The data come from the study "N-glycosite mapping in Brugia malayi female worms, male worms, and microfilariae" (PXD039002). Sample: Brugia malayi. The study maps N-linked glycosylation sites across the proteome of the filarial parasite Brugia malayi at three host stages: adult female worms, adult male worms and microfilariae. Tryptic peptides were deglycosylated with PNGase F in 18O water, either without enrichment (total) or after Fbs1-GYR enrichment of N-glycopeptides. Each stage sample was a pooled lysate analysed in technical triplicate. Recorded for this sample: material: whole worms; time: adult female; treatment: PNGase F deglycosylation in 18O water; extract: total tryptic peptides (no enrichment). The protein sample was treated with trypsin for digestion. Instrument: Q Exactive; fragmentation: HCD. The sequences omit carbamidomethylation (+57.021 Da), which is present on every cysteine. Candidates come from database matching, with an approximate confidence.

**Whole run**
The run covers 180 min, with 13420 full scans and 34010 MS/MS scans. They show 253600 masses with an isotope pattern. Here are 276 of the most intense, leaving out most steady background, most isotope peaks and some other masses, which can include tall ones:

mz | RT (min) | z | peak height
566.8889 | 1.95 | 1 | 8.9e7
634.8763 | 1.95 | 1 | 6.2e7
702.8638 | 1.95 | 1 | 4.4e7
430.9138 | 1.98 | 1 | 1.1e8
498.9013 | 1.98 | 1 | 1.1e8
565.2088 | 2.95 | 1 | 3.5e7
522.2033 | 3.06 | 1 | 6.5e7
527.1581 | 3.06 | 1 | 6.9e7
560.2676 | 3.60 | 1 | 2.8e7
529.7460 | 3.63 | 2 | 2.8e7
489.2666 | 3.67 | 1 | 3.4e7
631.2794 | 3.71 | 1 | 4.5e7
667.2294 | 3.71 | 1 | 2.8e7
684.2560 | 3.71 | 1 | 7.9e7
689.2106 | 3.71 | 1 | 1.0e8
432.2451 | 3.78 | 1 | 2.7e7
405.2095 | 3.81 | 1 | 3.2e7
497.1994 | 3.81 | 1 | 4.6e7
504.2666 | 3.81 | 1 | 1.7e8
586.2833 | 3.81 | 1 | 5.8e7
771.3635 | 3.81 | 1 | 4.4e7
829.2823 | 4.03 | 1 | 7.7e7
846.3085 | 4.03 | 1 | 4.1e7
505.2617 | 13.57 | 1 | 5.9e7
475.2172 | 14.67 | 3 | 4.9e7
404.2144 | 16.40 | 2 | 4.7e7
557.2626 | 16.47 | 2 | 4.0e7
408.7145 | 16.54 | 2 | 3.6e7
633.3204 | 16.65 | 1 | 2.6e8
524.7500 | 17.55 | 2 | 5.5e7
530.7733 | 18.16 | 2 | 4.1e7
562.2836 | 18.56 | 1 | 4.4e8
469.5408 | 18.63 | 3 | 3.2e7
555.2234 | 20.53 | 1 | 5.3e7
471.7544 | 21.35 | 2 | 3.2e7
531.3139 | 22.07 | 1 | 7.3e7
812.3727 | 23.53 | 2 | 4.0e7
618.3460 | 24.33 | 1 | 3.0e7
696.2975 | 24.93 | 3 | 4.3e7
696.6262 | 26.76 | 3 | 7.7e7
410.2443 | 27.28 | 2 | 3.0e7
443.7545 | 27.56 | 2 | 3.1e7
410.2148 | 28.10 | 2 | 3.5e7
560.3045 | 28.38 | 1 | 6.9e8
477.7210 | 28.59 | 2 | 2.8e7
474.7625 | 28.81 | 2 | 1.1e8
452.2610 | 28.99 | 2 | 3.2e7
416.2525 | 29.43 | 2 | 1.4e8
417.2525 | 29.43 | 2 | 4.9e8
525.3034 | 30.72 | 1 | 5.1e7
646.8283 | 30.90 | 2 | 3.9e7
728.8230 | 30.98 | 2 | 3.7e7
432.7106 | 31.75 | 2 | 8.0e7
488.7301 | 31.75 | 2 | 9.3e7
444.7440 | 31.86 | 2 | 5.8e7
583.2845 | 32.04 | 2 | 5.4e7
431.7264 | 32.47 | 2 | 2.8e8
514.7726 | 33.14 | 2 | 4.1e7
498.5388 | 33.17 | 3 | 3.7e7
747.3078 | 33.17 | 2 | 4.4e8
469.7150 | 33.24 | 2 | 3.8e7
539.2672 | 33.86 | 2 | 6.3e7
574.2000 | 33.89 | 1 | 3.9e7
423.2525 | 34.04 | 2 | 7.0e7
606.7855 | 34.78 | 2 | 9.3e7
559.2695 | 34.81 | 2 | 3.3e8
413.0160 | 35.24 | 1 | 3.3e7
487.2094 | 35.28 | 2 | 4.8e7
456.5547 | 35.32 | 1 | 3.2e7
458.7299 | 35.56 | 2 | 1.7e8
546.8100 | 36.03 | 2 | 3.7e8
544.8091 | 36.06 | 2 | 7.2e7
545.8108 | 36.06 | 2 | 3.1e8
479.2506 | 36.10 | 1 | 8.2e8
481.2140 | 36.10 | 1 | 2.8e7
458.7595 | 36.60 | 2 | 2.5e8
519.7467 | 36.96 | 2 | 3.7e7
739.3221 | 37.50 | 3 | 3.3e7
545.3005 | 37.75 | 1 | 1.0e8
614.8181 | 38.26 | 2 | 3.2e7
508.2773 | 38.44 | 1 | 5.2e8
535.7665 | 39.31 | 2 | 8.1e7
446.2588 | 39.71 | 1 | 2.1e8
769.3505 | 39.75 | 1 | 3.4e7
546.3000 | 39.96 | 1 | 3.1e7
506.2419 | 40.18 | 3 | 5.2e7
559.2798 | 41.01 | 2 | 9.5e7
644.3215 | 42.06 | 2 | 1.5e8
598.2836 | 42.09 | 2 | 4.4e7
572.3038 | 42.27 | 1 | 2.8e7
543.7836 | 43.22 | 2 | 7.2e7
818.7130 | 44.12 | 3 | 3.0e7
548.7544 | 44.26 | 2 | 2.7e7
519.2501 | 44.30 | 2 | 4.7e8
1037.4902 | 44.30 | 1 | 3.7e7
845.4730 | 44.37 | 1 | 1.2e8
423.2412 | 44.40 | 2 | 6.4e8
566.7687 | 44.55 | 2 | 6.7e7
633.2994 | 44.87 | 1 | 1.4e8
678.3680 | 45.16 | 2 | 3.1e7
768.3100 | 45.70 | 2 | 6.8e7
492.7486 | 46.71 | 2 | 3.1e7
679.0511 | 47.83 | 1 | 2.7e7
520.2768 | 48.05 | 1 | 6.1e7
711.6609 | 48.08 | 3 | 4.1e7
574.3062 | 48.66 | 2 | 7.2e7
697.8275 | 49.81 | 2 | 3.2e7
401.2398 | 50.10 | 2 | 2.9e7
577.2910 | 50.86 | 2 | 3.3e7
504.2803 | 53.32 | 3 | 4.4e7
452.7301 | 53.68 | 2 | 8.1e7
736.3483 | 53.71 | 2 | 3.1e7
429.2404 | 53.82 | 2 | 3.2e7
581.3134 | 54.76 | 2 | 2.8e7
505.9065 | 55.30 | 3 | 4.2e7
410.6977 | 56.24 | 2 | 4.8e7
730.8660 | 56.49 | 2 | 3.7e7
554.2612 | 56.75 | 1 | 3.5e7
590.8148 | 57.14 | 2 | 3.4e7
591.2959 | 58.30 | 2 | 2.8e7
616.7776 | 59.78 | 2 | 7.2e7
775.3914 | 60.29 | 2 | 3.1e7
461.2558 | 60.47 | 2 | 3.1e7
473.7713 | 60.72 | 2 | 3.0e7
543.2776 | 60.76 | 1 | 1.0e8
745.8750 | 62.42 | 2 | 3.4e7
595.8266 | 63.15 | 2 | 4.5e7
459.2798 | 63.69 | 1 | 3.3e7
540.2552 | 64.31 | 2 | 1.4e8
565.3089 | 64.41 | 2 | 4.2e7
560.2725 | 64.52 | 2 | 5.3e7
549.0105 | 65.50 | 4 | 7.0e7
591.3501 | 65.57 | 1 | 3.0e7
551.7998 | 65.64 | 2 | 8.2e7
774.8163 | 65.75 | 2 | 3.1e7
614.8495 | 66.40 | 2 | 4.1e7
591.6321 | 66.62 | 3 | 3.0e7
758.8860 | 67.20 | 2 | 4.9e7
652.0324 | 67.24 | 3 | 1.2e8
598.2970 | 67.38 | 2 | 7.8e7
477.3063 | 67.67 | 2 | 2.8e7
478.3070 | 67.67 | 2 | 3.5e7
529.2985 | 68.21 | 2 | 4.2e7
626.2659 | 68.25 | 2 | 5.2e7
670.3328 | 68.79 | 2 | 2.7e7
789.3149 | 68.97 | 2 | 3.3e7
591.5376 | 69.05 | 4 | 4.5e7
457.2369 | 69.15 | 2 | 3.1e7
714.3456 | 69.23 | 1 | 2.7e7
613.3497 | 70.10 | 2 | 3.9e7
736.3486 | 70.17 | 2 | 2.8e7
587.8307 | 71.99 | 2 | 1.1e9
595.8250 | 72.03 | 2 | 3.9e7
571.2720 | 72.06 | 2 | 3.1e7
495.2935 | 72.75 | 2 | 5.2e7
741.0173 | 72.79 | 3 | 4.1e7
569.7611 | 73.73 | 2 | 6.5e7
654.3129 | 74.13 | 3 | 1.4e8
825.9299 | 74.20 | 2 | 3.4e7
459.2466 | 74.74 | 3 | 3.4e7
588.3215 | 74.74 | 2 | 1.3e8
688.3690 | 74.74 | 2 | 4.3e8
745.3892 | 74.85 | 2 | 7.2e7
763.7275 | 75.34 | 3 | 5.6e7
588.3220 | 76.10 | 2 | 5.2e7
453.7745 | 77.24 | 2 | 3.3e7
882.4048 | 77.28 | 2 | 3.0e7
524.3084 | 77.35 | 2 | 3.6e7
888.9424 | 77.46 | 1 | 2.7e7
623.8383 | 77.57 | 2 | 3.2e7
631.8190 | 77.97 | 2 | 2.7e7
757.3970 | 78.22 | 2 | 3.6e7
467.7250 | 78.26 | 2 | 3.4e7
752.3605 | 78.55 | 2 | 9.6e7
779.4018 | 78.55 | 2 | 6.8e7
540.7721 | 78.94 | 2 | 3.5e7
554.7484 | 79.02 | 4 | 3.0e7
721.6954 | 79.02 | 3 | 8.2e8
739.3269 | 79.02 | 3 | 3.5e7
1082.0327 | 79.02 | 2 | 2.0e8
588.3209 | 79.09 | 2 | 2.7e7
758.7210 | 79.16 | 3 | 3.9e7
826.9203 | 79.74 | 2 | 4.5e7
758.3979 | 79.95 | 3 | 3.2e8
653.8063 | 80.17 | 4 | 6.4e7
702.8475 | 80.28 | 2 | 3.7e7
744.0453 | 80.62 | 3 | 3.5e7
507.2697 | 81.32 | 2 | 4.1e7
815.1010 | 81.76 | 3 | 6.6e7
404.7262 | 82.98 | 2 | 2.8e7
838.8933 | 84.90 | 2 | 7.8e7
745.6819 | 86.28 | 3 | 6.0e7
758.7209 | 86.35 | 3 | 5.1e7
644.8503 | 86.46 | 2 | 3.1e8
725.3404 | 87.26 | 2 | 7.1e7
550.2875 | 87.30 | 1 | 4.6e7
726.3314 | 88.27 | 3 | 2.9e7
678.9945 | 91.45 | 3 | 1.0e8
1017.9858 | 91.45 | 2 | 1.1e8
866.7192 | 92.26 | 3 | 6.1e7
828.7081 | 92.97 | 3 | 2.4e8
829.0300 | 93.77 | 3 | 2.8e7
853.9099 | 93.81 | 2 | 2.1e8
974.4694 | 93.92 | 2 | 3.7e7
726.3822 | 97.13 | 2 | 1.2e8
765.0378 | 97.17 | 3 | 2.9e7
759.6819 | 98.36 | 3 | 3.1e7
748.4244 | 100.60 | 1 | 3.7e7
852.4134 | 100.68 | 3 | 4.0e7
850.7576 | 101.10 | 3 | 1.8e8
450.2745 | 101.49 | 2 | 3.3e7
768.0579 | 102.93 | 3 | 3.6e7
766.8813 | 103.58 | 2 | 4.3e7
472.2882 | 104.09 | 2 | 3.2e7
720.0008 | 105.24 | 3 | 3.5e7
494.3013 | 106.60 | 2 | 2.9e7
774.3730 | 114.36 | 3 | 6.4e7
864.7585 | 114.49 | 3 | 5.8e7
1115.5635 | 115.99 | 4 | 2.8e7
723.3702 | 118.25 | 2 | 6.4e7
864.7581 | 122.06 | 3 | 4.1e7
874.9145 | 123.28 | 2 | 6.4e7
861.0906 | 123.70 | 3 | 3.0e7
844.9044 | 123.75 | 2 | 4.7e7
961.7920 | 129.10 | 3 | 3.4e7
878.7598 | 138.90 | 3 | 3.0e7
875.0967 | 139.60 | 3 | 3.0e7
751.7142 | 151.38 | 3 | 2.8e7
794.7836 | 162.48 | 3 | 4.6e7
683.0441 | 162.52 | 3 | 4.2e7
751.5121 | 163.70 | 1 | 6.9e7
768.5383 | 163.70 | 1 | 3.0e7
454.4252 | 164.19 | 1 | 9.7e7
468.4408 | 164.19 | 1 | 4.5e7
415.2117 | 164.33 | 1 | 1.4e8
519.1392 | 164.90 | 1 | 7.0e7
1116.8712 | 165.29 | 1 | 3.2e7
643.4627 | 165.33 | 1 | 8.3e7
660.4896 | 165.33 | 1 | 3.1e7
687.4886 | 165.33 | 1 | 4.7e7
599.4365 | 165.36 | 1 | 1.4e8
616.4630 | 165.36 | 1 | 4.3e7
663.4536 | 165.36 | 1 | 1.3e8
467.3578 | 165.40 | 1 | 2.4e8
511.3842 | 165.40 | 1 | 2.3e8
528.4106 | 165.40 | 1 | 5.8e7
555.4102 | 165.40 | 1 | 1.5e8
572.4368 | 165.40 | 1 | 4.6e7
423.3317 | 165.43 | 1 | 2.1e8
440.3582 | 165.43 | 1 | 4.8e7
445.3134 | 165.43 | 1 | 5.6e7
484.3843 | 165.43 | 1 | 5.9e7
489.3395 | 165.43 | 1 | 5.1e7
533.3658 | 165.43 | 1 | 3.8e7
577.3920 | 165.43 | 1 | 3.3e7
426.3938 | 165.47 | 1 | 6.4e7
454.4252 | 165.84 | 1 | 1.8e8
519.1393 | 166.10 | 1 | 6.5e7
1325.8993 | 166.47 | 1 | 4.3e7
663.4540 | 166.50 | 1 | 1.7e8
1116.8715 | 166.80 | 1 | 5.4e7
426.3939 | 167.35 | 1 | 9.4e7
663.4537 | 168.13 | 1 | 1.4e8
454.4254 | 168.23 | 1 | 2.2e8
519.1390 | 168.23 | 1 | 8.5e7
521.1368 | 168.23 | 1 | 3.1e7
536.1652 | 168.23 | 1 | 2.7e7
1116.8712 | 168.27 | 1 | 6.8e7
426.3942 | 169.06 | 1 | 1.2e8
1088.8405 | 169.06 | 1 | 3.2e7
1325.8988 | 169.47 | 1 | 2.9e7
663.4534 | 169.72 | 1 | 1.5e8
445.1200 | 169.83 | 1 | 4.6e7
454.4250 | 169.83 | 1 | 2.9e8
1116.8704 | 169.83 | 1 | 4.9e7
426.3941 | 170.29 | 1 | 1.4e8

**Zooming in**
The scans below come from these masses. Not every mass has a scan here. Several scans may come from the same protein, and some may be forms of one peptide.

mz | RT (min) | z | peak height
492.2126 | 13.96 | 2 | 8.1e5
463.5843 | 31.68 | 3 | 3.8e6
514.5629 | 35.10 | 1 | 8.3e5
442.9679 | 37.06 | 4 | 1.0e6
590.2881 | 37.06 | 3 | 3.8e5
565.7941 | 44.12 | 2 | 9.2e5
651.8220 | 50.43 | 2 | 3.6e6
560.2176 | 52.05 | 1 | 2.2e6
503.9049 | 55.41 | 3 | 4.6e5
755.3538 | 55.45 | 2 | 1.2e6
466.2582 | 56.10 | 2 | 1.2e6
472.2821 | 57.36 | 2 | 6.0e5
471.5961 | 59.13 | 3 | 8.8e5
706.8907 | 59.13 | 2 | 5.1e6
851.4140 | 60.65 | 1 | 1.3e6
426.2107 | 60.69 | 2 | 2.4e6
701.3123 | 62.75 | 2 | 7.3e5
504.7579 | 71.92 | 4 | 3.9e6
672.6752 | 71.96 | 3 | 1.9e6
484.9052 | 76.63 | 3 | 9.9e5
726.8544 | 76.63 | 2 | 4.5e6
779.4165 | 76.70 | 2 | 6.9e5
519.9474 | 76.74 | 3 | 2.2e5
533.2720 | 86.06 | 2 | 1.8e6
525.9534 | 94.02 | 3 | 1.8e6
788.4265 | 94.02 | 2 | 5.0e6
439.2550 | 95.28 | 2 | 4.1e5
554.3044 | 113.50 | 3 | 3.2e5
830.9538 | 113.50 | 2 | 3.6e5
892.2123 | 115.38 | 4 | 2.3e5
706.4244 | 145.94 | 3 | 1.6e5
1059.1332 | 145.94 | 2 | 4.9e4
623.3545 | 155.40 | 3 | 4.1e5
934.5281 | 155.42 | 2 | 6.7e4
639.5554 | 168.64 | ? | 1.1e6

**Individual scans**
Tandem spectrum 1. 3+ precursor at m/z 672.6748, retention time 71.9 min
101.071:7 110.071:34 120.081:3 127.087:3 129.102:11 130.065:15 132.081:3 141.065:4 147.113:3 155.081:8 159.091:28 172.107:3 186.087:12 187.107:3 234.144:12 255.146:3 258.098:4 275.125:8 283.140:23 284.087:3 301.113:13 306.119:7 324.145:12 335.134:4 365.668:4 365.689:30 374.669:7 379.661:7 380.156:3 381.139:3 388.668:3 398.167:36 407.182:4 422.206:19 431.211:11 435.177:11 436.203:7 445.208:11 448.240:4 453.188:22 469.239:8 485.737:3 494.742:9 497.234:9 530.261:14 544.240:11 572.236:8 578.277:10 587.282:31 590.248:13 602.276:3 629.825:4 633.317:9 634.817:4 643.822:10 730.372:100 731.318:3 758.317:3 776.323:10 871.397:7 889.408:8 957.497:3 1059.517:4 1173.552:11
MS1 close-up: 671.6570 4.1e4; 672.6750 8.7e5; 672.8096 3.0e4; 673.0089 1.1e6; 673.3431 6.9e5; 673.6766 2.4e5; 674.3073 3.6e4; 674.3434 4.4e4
Best candidate: EWHHWLVANIPGQDVSK (prob. 99%)
Protein: Bm3952, isoform b (Bm1_41005, A0A0H5SCA5)
Annotation:
101.071,imm Q
110.071,imm H
127.087,PG-CO internal
129.102,y1-H2O
147.113,y1
155.081,PG internal
159.091,imm W
186.087,AN internal
187.107,VS internal
234.144,y2
275.125,HH internal
283.140,PGQ internal
301.113,GQD internal
324.145,WH internal
365.689,y7++
379.661,b5-H2O++
388.668,b5++
398.167,PGQD internal
431.211,y4-NH3
435.177,b3-H2O
436.203,b6-H2O++
445.208,b6++
448.240,y4
453.188,b3
485.737,b7-H2O++
494.742,b7++
497.234,PGQDV internal
530.261,b8++
572.236,b4-H2O
578.277,b9-H2O++
587.282,b9++
590.248,b4
633.317,y6
634.817,b10-H2O++
643.822,b10++
730.372,y7
758.317,b5-H2O
776.323,b5
871.397,b6-H2O
889.408,b6
957.497,y9
1059.517,b8
1173.552,b9

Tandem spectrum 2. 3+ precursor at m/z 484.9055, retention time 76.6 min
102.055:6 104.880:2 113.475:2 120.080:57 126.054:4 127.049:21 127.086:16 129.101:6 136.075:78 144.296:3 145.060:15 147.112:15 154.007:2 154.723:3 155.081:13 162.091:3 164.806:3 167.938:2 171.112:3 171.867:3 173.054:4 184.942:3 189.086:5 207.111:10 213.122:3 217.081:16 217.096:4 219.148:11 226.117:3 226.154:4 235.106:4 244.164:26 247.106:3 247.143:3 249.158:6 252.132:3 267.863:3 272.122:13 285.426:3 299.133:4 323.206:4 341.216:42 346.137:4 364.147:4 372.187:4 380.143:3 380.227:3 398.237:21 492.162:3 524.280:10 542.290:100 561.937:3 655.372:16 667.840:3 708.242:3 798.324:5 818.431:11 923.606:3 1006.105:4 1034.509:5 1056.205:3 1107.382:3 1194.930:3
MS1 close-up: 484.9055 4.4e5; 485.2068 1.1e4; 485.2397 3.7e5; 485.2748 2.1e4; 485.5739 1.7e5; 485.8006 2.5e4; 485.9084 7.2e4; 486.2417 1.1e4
Best candidate: GDVFSEYIGSGPPK (prob. 99%)
Protein: Bm3952, isoform b (Bm1_41005, A0A0H5SCA5)
Annotation:
102.055,imm E
120.080,imm F
127.086,GP-CO internal
129.101,y1-H2O
136.075,imm Y
145.060,a2
147.112,y1
155.081,GP internal
171.112,y3++
173.054,b2
189.086,SE-CO internal
207.111,FS-CO internal
217.081,SE internal
217.096,FS-H2O internal
219.148,VF-CO internal
226.154,y2-H2O
235.106,FS internal
244.164,y2
247.143,VF internal
252.132,GPP internal
272.122,b3
299.133,GSGP internal
323.206,y3-H2O
341.216,y3
346.137,FSE-H2O internal
364.147,FSE internal
380.143,SEY internal
380.227,y4-H2O
398.237,y4
524.280,y6-H2O
542.290,y6
655.372,y7
798.324,b7
818.431,y8
1034.509,y10

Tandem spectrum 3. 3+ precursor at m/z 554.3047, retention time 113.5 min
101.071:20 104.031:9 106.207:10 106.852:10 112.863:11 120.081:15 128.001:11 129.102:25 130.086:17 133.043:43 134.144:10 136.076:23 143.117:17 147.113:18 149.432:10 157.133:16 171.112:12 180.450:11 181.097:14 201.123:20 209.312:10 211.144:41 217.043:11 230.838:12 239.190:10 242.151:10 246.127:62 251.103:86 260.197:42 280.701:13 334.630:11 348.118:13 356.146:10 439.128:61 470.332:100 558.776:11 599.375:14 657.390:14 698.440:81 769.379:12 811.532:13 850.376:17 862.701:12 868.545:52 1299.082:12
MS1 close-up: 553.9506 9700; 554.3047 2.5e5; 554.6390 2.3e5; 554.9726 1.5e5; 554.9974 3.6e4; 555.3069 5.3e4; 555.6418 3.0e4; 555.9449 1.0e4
Best candidate: DYCIQLGIVEPLLK (prob. 99%)
Protein: Importin subunit alpha (bma-ima-3, A0A0K0JBS4)
Annotation:
101.071,imm Q
129.102,y1-H2O
130.086,y1-NH3
133.043,imm C(cam)
136.076,imm Y
143.117,LG-CO internal
147.113,y1
171.112,LG internal
211.144,PL internal
242.151,IQ internal
251.103,a2
260.197,y2
439.128,b3
470.332,y4
599.375,y5
698.440,y6
811.532,y7
850.376,b7
868.545,y8

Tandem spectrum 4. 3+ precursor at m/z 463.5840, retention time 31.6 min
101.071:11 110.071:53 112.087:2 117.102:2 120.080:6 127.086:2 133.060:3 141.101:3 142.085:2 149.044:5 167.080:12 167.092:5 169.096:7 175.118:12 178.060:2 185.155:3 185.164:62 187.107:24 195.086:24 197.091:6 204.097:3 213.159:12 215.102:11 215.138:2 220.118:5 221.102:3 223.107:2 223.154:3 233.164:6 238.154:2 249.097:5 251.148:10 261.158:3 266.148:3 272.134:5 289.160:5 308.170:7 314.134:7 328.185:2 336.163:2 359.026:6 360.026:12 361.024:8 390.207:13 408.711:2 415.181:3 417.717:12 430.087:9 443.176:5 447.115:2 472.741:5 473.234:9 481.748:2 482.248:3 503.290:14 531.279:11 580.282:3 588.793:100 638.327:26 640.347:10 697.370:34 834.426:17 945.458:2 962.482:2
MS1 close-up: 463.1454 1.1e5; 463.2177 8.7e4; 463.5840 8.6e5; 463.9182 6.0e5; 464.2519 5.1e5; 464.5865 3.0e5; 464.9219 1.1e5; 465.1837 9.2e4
Best candidate: IVDVQHGHLTNR (prob. 99%)
Protein: Bm3952, isoform b (Bm1_41005, A0A0H5SCA5)
Annotation:
101.071,imm Q
110.071,imm H
112.087,imm R-NH3
167.092,HG-CO internal
175.118,y1
185.164,a2
187.107,VD-CO internal
195.086,HG internal
213.159,b2
215.102,VD internal
215.138,LT internal
223.154,HL-CO internal
251.148,HL internal
272.134,y2-NH3
289.160,y2
308.170,GHL internal
328.185,b3
390.207,y3
408.711,y7-H2O++
417.717,y7++
472.741,y8-H2O++
473.234,y8-NH3++
481.748,y8++
482.248,y8++ isotope
503.290,y4
531.279,y9++
580.282,y10-NH3++
588.793,y10++
638.327,y11++
640.347,y5
697.370,y6
834.426,y7
945.458,y8-NH3
962.482,y8

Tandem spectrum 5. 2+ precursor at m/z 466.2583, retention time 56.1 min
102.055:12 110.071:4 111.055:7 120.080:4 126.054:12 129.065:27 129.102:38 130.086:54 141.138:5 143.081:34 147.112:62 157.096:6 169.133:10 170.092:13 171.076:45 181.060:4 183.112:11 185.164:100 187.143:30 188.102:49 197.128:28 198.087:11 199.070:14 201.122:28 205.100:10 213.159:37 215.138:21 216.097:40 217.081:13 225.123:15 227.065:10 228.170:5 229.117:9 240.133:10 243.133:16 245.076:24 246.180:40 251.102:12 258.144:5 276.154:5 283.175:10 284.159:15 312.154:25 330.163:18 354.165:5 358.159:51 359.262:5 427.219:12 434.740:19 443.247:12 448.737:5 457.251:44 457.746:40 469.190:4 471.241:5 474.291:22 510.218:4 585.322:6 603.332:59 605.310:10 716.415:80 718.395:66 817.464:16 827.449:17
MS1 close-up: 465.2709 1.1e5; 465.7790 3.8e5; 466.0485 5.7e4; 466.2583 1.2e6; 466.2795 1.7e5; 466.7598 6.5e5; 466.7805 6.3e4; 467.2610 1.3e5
Best candidate: NTLEDIVK (prob. 99%)
Protein: Importin subunit alpha (bma-ima-3, A0A0K0JBS4)
Annotation:
102.055,imm E
129.102,y1-H2O
130.086,y1-NH3
147.112,y1
188.102,a2
198.087,b2-H2O
199.070,b2-NH3
216.097,b2
228.170,y2-H2O
246.180,y2
312.154,b3-NH3
358.159,LED internal
359.262,y3
457.251,p-H2O++
457.746,p-NH3++
471.241,LEDI internal
474.291,y4
585.322,y5-H2O
603.332,y5
716.415,y6
817.464,y7

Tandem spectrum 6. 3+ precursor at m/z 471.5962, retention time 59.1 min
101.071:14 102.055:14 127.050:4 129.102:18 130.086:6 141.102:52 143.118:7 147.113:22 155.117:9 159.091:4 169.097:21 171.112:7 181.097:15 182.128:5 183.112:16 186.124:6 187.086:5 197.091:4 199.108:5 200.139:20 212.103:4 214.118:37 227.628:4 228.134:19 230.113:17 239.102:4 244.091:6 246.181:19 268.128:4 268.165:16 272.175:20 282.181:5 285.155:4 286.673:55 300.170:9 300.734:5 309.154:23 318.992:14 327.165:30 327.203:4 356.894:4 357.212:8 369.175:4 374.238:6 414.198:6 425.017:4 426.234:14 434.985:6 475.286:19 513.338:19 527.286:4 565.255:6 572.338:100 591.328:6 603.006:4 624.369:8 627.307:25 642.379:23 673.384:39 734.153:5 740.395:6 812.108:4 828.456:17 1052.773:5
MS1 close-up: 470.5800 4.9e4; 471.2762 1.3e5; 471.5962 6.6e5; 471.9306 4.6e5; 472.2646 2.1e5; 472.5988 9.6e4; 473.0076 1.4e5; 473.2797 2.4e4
Best candidate: VNLGNELTPTQVK (prob. 99%)
Protein: Bm3952, isoform b (Bm1_41005, A0A0H5SCA5)
Annotation:
101.071,imm Q
102.055,imm E
129.102,y1-H2O
130.086,y1-NH3
143.118,LG-CO internal
147.113,y1
171.112,LG internal
181.097,TP-H2O internal
186.124,a2
197.091,b2-NH3
199.108,TP internal
200.139,NL-CO internal
212.103,TQ-H2O internal
214.118,b2
228.134,NL internal
230.113,TQ internal
244.091,NE internal
246.181,y2
285.155,NLG internal
286.673,y5++
309.154,PTQ-H2O internal
327.165,PTQ internal
327.203,b3
357.212,y3-NH3
374.238,y3
414.198,LGNE internal
426.234,PTQV internal
475.286,y4
572.338,y5
591.328,y11-H2O++
627.307,b6
673.384,y6
740.395,b7

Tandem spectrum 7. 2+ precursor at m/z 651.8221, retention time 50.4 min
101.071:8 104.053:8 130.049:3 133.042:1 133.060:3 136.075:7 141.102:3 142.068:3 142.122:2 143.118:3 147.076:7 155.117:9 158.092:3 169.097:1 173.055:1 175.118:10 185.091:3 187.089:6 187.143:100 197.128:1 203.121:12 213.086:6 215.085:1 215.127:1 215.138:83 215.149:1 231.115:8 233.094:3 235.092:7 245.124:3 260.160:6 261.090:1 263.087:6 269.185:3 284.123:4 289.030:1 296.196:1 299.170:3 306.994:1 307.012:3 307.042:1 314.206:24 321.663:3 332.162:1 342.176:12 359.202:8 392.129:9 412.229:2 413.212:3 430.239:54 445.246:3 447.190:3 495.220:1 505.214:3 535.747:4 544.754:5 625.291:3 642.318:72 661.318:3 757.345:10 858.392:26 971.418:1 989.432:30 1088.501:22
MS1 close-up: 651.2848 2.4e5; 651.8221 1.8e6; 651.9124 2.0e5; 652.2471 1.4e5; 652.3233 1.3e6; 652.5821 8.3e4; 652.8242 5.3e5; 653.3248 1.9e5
Best candidate: TLVMTDPDAPSR (prob. 99%)
Protein: Bm3952, isoform b (Bm1_41005, A0A0H5SCA5)
Annotation:
104.053,imm M
141.102,AP-CO internal
158.092,y1-NH3
169.097,AP internal
175.118,y1
185.091,PS internal
187.143,a2
197.128,b2-H2O
203.121,VM-CO internal
213.086,DP internal
215.085,MT-H2O internal
215.138,b2
231.115,VM internal
233.094,MT internal
245.124,y2-NH3
284.123,PDA internal
296.196,b3-H2O
314.206,b3
321.663,y6++
332.162,VMT internal
342.176,y3-NH3
359.202,y3
412.229,y4-H2O
413.212,y4-NH3
430.239,y4
445.246,b4
447.190,VMTD internal
495.220,y9++
535.747,y10-H2O++
544.754,y10++
625.291,y6-NH3
642.318,y6
661.318,b6
757.345,y7
858.392,y8
971.418,y9-H2O
989.432,y9
1088.501,y10

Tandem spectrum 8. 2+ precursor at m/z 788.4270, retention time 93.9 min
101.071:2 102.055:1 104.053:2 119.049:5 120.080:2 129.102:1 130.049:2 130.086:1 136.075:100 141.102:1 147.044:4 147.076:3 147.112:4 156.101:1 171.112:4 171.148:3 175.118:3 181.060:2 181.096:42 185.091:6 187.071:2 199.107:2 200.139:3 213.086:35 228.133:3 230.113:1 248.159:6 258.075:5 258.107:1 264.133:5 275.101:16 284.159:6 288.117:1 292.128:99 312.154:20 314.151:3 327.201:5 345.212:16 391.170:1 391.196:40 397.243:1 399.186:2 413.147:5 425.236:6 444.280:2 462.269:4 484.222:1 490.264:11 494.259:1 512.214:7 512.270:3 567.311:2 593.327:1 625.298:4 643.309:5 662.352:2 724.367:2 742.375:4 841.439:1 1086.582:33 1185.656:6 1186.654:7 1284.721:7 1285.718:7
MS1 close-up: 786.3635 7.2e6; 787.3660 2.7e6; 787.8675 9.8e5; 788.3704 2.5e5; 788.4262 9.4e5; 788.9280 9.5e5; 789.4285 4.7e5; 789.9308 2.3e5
Best candidate: YQVVPDVISMVPTK (prob. 99%)
Protein: Bm3952, isoform b (Bm1_41005, A0A0H5SCA5)
Annotation:
101.071,imm Q
104.053,imm M
129.102,y1-H2O
130.086,y1-NH3
136.075,imm Y
147.112,y1
171.112,PT-CO internal
181.096,PT-H2O internal
185.091,PD-CO internal
199.107,PT internal
200.139,QV-CO internal
213.086,PD internal
228.133,QV internal
248.159,y2
264.133,a2
275.101,b2-NH3
292.128,b2
312.154,VPD internal
327.201,y3-H2O
345.212,y3
391.196,b3
425.236,PDVI internal
444.280,y4
462.269,a4
490.264,b4
512.270,PDVIS internal
593.327,y11++
643.309,PDVISM internal
662.352,y6
1086.582,y10
1185.656,y11
1186.654,y11 isotope
1284.721,y12
1285.718,y12 isotope

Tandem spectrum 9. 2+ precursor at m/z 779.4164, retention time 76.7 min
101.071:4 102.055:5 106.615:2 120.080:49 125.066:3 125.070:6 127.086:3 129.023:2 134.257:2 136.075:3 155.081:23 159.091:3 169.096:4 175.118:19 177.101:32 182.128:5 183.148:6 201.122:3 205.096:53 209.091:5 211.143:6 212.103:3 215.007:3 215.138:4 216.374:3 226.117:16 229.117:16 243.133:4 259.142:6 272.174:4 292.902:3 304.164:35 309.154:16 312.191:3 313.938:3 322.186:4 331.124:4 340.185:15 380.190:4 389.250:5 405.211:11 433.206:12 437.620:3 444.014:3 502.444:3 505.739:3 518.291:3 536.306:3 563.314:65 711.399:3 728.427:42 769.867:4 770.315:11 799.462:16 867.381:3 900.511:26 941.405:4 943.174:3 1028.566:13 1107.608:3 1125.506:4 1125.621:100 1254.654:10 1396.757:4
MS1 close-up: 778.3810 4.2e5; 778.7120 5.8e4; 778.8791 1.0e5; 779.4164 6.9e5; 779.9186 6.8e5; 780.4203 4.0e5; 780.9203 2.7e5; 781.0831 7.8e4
Best candidate: GFVEPGATAPLEITR (prob. 99%)
Protein: Major sperm protein (Bm1_55755, A0A1S0T0C8)
Annotation:
102.055,imm E
120.080,imm F
127.086,PG-CO internal
155.081,PG internal
169.096,AP internal
175.118,y1
177.101,a2
183.148,PL-CO internal
201.122,VE-CO internal
205.096,b2
211.143,PL internal
215.138,IT internal
226.117,PGA internal
229.117,VE internal
243.133,LE internal
259.142,y2-NH3
304.164,b3
340.185,PLE internal
389.250,y3
405.211,a4
433.206,b4
518.291,y4
563.314,y11++
711.399,y6-NH3
728.427,y6
799.462,y7
900.511,y8
1028.566,y10
1107.608,y11-H2O
1125.621,y11
1254.654,y12

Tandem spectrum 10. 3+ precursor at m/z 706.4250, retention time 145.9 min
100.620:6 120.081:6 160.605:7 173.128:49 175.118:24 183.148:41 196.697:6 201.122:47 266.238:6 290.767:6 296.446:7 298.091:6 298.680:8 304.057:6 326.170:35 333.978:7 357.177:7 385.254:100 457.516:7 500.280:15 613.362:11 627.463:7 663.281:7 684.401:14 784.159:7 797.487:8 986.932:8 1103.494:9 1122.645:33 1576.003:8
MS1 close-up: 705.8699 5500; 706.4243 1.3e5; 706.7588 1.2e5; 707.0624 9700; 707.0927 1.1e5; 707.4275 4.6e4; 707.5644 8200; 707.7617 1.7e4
Best candidate: TVLIADGLVLPLDIALDPIR (prob. 90%)
Protein: BMA-LRP-1, isoform b (Bma-lrp-1, A0A1I9FZQ7)
Annotation:
173.128,a2
175.118,y1
201.122,b2
326.170,PLD internal
357.177,IADG internal
385.254,y3
500.280,y4
684.401,y6
797.487,y7
1122.645,y10

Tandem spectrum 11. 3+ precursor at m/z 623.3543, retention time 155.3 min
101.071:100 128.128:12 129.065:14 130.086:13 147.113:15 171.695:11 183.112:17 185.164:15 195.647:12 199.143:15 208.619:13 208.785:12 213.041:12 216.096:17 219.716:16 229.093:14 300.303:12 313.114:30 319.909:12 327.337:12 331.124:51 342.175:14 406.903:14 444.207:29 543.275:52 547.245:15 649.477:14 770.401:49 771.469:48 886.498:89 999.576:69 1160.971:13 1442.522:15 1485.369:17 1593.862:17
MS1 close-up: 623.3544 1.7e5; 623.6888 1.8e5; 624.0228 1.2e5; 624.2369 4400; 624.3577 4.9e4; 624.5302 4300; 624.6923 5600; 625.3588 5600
Best candidate: DSQIVQVVLDGLNNILK (prob. 99%)
Protein: Importin subunit alpha (bma-ima-3, A0A0K0JBS4)
Annotation:
101.071,imm Q
130.086,y1-NH3
147.113,y1
199.143,VV internal
216.096,SQ internal
229.093,NN internal
313.114,b3-H2O
331.124,b3
342.175,LNN internal
444.207,b4
543.275,b5
770.401,b7
771.469,y7
886.498,y8
999.576,y9

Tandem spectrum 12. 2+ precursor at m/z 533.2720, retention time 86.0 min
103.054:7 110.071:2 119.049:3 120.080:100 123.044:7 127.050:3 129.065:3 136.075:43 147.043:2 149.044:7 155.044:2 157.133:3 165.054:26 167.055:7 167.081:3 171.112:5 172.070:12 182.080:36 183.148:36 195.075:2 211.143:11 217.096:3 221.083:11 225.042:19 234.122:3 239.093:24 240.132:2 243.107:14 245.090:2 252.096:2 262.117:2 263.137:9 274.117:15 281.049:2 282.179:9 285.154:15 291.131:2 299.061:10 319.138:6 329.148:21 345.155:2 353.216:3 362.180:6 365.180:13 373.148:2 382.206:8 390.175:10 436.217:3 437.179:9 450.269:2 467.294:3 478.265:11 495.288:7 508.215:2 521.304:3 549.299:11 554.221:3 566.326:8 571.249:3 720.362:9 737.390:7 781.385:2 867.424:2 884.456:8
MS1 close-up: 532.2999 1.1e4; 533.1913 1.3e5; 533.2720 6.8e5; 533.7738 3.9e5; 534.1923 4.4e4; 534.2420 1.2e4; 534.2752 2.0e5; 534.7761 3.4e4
Best candidate: LGNPIAGNFY (prob. 99%)
Protein: Bm3952, isoform b (Bm1_41005, A0A0H5SCA5)
Annotation:
120.080,imm F
129.065,AG internal
136.075,imm Y
171.112,b2
172.070,GN internal
182.080,y1
183.148,PI-CO internal
211.143,PI internal
234.122,NF-CO internal
243.107,AGN internal
262.117,NF internal
282.179,PIA internal
285.154,b3
319.138,GNF internal
329.148,y2
365.180,b4-NH3
382.206,b4
390.175,AGNF internal
467.294,a5
478.265,b5-NH3
495.288,b5
549.299,b6-NH3
554.221,y5-NH3
566.326,b6
571.249,y5
720.362,b8-NH3
737.390,b8
781.385,y7
867.424,b9-NH3
884.456,b9

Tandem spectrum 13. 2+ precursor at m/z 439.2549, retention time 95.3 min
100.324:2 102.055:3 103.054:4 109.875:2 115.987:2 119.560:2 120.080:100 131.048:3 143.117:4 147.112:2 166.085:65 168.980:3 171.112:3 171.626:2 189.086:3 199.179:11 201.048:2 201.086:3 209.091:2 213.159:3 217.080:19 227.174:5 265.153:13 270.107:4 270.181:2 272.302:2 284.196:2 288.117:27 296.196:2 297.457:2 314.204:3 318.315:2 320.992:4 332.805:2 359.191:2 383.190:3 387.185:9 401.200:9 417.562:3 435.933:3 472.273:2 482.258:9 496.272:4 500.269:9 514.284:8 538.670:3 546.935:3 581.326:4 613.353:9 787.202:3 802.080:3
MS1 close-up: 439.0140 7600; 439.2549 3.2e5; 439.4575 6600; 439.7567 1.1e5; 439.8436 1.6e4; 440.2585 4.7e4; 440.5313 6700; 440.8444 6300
Best candidate: not identified

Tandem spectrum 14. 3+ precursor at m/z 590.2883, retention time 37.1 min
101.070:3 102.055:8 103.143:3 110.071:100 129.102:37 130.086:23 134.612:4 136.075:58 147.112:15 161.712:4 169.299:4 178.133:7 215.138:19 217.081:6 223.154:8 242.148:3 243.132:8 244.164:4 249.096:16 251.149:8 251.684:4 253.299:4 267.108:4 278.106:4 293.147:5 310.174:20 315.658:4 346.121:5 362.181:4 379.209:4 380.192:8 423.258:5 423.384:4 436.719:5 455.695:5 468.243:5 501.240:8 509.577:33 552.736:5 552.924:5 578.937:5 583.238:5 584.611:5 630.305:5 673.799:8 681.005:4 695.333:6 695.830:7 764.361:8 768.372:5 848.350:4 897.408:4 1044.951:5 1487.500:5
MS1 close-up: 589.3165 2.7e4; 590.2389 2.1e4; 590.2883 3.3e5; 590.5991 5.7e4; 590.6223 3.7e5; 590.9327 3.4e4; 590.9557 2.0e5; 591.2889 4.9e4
Best candidate: IEHLQNHESEEIYK (prob. 99%)
Protein: Importin subunit alpha (bma-ima-3, A0A0K0JBS4)
Annotation:
101.070,imm Q
102.055,imm E
110.071,imm H
129.102,y1-H2O
130.086,y1-NH3
136.075,imm Y
147.112,y1
215.138,a2
217.081,ES internal
223.154,HL-CO internal
242.148,LQ internal
243.132,b2
249.096,EH-H2O internal
251.149,HL internal
267.108,EH internal
293.147,y2-NH3
310.174,y2
346.121,ESE internal
362.181,b3-H2O
379.209,HLQ internal
380.192,b3
423.258,y3
436.719,b7++
501.240,b8++
509.577,y12+++
584.611,p-NH3+++
673.799,b11++
695.333,y11++
695.830,y11++ isotope
768.372,y6
897.408,y7

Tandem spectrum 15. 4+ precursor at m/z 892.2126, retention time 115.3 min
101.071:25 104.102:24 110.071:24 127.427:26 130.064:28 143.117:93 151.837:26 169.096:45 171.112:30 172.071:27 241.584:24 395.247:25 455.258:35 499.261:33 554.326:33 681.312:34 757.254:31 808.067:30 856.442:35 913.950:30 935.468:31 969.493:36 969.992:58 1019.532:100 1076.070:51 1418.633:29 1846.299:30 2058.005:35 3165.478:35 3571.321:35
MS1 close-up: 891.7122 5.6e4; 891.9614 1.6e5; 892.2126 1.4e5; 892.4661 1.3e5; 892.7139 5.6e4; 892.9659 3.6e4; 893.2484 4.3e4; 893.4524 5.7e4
Best candidate: AVGNIVTGTDEQTQLVLDCGVLQQMPALLSHQK as its M+2 isotope (prob. 55%)
Protein: Importin subunit alpha (bma-ima-3, A0A0K0JBS4), if the peptide is right
Annotation:
101.071,imm Q
110.071,imm H
143.117,a2
171.112,b2
455.258,b5
499.261,y4
554.326,b6
969.493,y17++
969.992,y17++ isotope

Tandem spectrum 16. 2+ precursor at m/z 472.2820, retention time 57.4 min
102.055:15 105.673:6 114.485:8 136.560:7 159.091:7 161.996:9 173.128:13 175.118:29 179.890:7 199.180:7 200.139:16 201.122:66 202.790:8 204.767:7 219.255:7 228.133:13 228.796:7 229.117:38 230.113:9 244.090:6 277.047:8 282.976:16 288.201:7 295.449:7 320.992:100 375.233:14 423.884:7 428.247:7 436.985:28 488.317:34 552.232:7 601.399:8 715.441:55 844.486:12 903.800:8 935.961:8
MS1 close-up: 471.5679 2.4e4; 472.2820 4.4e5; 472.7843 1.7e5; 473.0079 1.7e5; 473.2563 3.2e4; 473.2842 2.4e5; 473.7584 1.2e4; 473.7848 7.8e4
Best candidate: VENIISIR (prob. 99%)
Protein: Importin subunit alpha (bma-ima-3, A0A0K0JBS4)
Annotation:
102.055,imm E
175.118,y1
200.139,NI-CO internal
201.122,a2
228.133,NI internal
229.117,b2
244.090,EN internal
288.201,y2
375.233,y3
428.247,NIIS internal
488.317,y4
601.399,y5
715.441,y6
844.486,y7

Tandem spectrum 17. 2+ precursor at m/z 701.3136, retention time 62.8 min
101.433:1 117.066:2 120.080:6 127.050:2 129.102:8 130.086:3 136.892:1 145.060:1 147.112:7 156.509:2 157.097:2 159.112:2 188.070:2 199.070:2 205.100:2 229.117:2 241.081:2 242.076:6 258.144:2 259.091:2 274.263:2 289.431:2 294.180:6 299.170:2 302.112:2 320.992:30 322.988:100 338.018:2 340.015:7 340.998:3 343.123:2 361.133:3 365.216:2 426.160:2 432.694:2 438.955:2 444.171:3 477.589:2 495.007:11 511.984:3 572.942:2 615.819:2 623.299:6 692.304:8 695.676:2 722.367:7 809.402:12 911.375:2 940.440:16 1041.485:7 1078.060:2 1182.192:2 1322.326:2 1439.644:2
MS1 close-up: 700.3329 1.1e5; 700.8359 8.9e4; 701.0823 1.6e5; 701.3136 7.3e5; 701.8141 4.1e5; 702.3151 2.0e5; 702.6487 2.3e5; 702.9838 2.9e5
Best candidate: GSDTTMSVEEAFK (prob. 99%)
Protein: Bm3952, isoform b (Bm1_41005, A0A0H5SCA5)
Annotation:
117.066,a2
120.080,imm F
127.050,b2-H2O
129.102,y1-H2O
130.086,y1-NH3
145.060,b2
147.112,y1
242.076,b3-H2O
294.180,y2
343.123,b4-H2O
361.133,b4
365.216,y3
444.171,b5-H2O
623.299,y5
692.304,p-H2O++
722.367,y6
809.402,y7
940.440,y8
1041.485,y9

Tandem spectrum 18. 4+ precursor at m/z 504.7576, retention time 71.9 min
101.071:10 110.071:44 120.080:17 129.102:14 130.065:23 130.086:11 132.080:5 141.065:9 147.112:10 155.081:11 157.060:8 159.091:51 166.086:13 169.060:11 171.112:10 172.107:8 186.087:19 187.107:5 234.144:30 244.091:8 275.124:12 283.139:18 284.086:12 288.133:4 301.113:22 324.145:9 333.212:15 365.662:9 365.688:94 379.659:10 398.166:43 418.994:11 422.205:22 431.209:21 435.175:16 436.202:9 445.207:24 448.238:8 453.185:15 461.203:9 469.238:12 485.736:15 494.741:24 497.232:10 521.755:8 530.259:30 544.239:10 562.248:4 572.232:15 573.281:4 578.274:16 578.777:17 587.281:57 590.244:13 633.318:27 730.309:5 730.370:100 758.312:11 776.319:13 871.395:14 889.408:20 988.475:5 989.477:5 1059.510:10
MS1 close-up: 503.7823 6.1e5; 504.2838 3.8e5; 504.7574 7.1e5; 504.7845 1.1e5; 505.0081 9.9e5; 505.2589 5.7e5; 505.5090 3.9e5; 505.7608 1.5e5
The same neutral mass as scan 1, in a different charge state and at about the same time. Recurring here: scan 1's b8++, b9++, y1, y2, y4, y6, y7 and y7++.
Best candidate: EWHHWLVANIPGQDVSK (prob. 99%)
Protein: Bm3952, isoform b (Bm1_41005, A0A0H5SCA5)
Annotation:
101.071,imm Q
110.071,imm H
129.102,y1-H2O
130.086,y1-NH3
147.112,y1
155.081,PG internal
159.091,imm W
171.112,VA internal
186.087,AN internal
187.107,VS internal
234.144,y2
244.091,QD internal
275.124,HH internal
283.139,PGQ internal
288.133,a2
301.113,GQD internal
324.145,WH internal
333.212,y3
365.688,y7++
379.659,b5-H2O++
398.166,PGQD internal
431.209,y4-NH3
435.175,b3-H2O
436.202,b6-H2O++
445.207,b6++
448.238,y4
453.185,b3
461.203,WHH internal
485.736,b7-H2O++
494.741,b7++
497.232,PGQDV internal
530.259,b8++
562.248,a4
572.232,b4-H2O
578.274,b9-H2O++
578.777,b9-H2O++ isotope
587.281,b9++
590.244,b4
633.318,y6
730.370,y7
758.312,b5-H2O
776.319,b5
871.395,b6-H2O
889.408,b6
988.475,b7
989.477,b7 isotope
1059.510,b8

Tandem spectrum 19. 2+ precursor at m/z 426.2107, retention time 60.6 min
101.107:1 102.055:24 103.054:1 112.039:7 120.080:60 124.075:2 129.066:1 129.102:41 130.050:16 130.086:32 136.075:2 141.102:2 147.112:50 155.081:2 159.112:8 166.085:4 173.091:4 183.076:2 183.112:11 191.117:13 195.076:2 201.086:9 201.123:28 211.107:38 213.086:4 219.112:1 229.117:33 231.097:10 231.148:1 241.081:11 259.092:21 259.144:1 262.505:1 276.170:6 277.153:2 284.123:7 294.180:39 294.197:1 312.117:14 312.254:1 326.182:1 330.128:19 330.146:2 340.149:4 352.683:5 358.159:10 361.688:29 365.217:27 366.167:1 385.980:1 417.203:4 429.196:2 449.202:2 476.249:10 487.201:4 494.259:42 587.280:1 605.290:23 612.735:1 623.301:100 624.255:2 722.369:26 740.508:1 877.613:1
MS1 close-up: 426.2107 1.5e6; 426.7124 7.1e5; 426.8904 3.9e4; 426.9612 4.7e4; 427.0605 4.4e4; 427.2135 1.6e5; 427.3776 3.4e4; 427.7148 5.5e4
Compared with scan 17, the neutral mass is about 550.21 Da lighter. Shared peaks include that scan's y1, y2, y3, y5 and y6.
Best candidate: (ac)-SVEEAFK (prob. 99%)
Protein: Bm3952, isoform b (Bm1_41005, A0A0H5SCA5)
Annotation:
101.107,imm K
102.055,a1
120.080,imm F
129.102,y1-H2O
130.050,b1
130.086,y1-NH3
147.112,y1
173.091,EA-CO internal
183.076,EA-H2O internal
191.117,AF-CO internal
201.086,EA internal
201.123,a2
211.107,b2-H2O
219.112,AF internal
229.117,b2
231.097,EE-CO internal
241.081,EE-H2O internal
259.092,EE internal
276.170,y2-H2O
277.153,y2-NH3
294.180,y2
312.117,EEA-H2O internal
330.128,EEA internal
340.149,b3-H2O
352.683,y6-H2O++
358.159,b3
361.688,y6++
365.217,y3
417.203,p-H2O++
429.196,VEEA internal
476.249,y4-H2O
487.201,b4
494.259,y4
605.290,y5-H2O
623.301,y5
722.369,y6

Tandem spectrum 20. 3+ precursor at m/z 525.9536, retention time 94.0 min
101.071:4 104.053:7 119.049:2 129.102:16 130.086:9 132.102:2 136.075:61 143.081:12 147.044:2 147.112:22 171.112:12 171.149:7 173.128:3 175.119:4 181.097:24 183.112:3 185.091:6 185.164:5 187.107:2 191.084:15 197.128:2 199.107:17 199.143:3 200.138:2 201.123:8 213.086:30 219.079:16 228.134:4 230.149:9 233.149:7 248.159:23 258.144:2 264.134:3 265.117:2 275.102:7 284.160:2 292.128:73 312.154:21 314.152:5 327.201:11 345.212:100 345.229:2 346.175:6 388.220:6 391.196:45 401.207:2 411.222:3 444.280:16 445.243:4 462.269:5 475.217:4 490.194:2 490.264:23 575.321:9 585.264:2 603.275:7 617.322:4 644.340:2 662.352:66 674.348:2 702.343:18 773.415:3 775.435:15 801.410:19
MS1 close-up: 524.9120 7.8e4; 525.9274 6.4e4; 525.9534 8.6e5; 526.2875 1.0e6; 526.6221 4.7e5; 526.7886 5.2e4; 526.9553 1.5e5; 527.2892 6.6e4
The same neutral mass as scan 8, at another charge and at about the same time. Shared peaks include that scan's b2, b3, b4, y1, y2, y3, y4 and y6.
Best candidate: YQVVPDVISMVPTK (prob. 99%)
Protein: Bm3952, isoform b (Bm1_41005, A0A0H5SCA5)
Annotation:
101.071,imm Q
104.053,imm M
129.102,y1-H2O
130.086,y1-NH3
136.075,imm Y
147.112,y1
171.112,PT-CO internal
171.149,VV-CO internal
173.128,IS-CO internal
181.097,PT-H2O internal
183.112,IS-H2O internal
185.091,PD-CO internal
191.084,SM-CO internal
197.128,VP internal
199.107,PT internal
199.143,VV internal
200.138,QV-CO internal
201.123,IS internal
213.086,PD internal
219.079,SM internal
228.134,QV internal
230.149,y2-H2O
248.159,y2
264.134,a2
275.102,b2-NH3
292.128,b2
312.154,VPD internal
327.201,y3-H2O
345.212,y3
388.220,y7++
391.196,b3
411.222,VVPD internal
444.280,y4
462.269,a4
490.264,b4
575.321,y5
644.340,y6-H2O
662.352,y6
674.348,a6
702.343,b6
773.415,a7
775.435,y7
801.410,b7

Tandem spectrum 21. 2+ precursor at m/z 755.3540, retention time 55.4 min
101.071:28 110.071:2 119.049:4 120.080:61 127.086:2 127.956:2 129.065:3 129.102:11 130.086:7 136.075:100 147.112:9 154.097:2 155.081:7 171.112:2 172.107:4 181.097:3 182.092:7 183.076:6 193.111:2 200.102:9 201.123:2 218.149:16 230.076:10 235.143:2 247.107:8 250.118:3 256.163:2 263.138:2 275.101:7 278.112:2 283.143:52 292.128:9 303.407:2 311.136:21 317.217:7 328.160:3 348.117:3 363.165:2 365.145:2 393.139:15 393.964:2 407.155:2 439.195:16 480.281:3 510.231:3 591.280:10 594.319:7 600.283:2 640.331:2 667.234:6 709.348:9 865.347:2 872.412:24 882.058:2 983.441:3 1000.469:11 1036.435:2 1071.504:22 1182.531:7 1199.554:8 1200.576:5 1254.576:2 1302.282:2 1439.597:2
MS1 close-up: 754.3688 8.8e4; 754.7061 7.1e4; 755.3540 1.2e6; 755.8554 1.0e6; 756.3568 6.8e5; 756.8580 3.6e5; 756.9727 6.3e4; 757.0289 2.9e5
Best candidate: FYQAQYDNYVAK (prob. 99%)
Protein: Bm3952, isoform b (Bm1_41005, A0A0H5SCA5)
Annotation:
101.071,imm Q
120.080,imm F
129.102,y1-H2O
130.086,y1-NH3
136.075,imm Y
147.112,y1
171.112,VA internal
172.107,QA-CO internal
200.102,QA internal
201.123,y2-NH3
218.149,y2
230.076,DN internal
235.143,YV-CO internal
250.118,NY-CO internal
263.138,YV internal
278.112,NY internal
283.143,a2
292.128,YQ internal
311.136,b2
317.217,y3
328.160,QAQ internal
363.165,YQA internal
393.139,YDN internal
407.155,QYD internal
439.195,b3
480.281,y4
510.231,b4
591.280,y10-H2O++
594.319,y5
600.283,y10++
709.348,y6
872.412,y7
983.441,y8-NH3
1000.469,y8
1071.504,y9
1182.531,y10-NH3
1199.554,y10

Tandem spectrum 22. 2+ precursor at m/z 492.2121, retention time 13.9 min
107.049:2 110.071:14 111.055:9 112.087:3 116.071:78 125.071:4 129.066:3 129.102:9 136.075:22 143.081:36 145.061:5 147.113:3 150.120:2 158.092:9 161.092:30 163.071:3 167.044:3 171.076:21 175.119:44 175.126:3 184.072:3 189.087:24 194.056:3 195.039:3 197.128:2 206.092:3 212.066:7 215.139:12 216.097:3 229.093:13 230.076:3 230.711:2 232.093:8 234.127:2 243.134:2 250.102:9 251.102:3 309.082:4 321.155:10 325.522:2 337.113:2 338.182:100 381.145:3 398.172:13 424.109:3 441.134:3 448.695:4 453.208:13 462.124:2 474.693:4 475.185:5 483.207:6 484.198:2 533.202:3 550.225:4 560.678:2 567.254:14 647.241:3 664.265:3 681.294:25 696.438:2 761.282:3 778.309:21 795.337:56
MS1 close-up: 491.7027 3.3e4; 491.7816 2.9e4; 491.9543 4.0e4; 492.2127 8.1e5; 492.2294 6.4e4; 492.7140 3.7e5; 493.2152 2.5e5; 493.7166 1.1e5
Best candidate: STNNNDYR (prob. 99%)
Protein: Major sperm protein (Bm1_55755, A0A1S0T0C8)
Annotation:
112.087,imm R-NH3
136.075,imm Y
158.092,y1-NH3
161.092,a2
171.076,b2-H2O
175.119,y1
189.087,b2
216.097,TN internal
229.093,NN internal
230.076,ND internal
321.155,y2-NH3
338.182,y2
398.172,y6++
448.695,y7++
453.208,y3
483.207,p-H2O++
550.225,y4-NH3
567.254,y4
664.265,y5-NH3
681.294,y5
778.309,y6-NH3
795.337,y6

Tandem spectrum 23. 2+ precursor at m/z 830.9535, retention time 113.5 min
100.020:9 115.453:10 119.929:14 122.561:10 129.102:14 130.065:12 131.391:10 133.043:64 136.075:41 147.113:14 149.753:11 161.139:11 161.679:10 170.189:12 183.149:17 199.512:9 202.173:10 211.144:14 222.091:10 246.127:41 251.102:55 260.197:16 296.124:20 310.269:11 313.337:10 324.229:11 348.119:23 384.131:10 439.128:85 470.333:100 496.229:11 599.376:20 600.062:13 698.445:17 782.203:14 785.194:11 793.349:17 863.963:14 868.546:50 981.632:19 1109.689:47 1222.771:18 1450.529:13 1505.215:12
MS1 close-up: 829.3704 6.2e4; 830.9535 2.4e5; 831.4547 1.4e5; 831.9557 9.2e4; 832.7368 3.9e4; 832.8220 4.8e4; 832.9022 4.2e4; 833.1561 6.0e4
Same neutral mass as scan 3, at another charge and at about the same time. Recurring here: that scan's b3, y1, y2, y4, y5, y6 and y8.
Best candidate: DYCIQLGIVEPLLK (prob. 99%)
Protein: Importin subunit alpha (bma-ima-3, A0A0K0JBS4)
Annotation:
129.102,y1-H2O
133.043,imm C(cam)
136.075,imm Y
147.113,y1
183.149,PL-CO internal
211.144,PL internal
251.102,a2
260.197,y2
324.229,PLL internal
439.128,b3
470.333,y4
599.376,y5
698.445,y6
793.349,b6
868.546,y8
981.632,y9
1109.689,y10
1222.771,y11

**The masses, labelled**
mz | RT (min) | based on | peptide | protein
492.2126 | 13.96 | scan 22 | STNNNDYR | Major sperm protein (A0A1S0T0C8)
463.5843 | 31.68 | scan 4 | IVDVQHGHLTNR | Bm3952, isoform b (A0A0H5SCA5)
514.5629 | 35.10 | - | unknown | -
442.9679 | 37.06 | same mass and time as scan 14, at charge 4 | IEHLQNHESEEIYK | bma-ima-3
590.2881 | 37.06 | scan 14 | IEHLQNHESEEIYK | bma-ima-3
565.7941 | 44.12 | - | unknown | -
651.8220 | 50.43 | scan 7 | TLVMTDPDAPSR | Bm3952, isoform b (A0A0H5SCA5)
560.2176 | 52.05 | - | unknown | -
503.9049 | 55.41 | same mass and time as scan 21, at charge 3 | FYQAQYDNYVAK | Bm3952, isoform b (A0A0H5SCA5)
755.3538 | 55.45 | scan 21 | FYQAQYDNYVAK | Bm3952, isoform b (A0A0H5SCA5)
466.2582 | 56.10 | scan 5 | NTLEDIVK | bma-ima-3
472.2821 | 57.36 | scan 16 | VENIISIR | bma-ima-3
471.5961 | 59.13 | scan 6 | VNLGNELTPTQVK | Bm3952, isoform b (A0A0H5SCA5)
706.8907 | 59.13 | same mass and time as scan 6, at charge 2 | VNLGNELTPTQVK | Bm3952, isoform b (A0A0H5SCA5)
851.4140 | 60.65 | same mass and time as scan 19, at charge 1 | (ac)-SVEEAFK | Bm3952, isoform b (A0A0H5SCA5)
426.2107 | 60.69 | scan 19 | (ac)-SVEEAFK | Bm3952, isoform b (A0A0H5SCA5)
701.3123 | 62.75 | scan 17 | GSDTTMSVEEAFK | Bm3952, isoform b (A0A0H5SCA5)
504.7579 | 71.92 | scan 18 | EWHHWLVANIPGQDVSK | Bm3952, isoform b (A0A0H5SCA5)
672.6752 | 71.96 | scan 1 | EWHHWLVANIPGQDVSK | Bm3952, isoform b (A0A0H5SCA5)
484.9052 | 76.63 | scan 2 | GDVFSEYIGSGPPK | Bm3952, isoform b (A0A0H5SCA5)
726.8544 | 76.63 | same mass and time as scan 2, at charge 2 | GDVFSEYIGSGPPK | Bm3952, isoform b (A0A0H5SCA5)
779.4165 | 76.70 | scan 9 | GFVEPGATAPLEITR | Major sperm protein (A0A1S0T0C8)
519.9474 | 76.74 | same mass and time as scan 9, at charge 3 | GFVEPGATAPLEITR | Major sperm protein (A0A1S0T0C8)
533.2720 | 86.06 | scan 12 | LGNPIAGNFY | Bm3952, isoform b (A0A0H5SCA5)
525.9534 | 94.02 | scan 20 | YQVVPDVISMVPTK | Bm3952, isoform b (A0A0H5SCA5)
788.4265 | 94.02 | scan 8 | YQVVPDVISMVPTK | Bm3952, isoform b (A0A0H5SCA5)
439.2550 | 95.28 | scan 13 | unknown | -
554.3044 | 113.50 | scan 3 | DYCIQLGIVEPLLK | bma-ima-3
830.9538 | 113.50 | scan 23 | DYCIQLGIVEPLLK | bma-ima-3
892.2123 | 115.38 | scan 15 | AVGNIVTGTDEQTQLVLDCGVLQQMPALLSHQK as its M+2 isotope (uncertain) | bma-ima-3, if the peptide is right
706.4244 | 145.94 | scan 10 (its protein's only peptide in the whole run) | TVLIADGLVLPLDIALDPIR | Bma-lrp-1 (rests on one peptide)
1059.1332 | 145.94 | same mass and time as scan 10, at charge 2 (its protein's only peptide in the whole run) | TVLIADGLVLPLDIALDPIR | Bma-lrp-1 (rests on one peptide)
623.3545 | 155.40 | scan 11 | DSQIVQVVLDGLNNILK | bma-ima-3
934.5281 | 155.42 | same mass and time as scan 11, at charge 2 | DSQIVQVVLDGLNNILK | bma-ima-3
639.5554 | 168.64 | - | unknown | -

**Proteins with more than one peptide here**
- Scans 1, 2, 4, 6, 7, 8, 12, 17, 18, 19, 20 and 21: 10 peptides of Bm3952, isoform b (Bm1_41005, A0A0H5SCA5). These scans cover residues 41-53, 55-68, 80-92, 108-119, 126-156, 174-185 and 204-223 of its 230 residues.
- Scans 3, 5, 11, 14, 16 and 23: 5 peptides of Importin subunit alpha (bma-ima-3, A0A0K0JBS4). These scans cover residues 24-31, 71-78, 192-205, 423-439 and 461-474 of its 514 residues. Scan 15 may belong here too.
- Scans 9 and 22: 2 peptides of Major sperm protein (Bm1_55755, A0A1S0T0C8). These scans cover residues 82-89 and 95-109 of its 153 residues.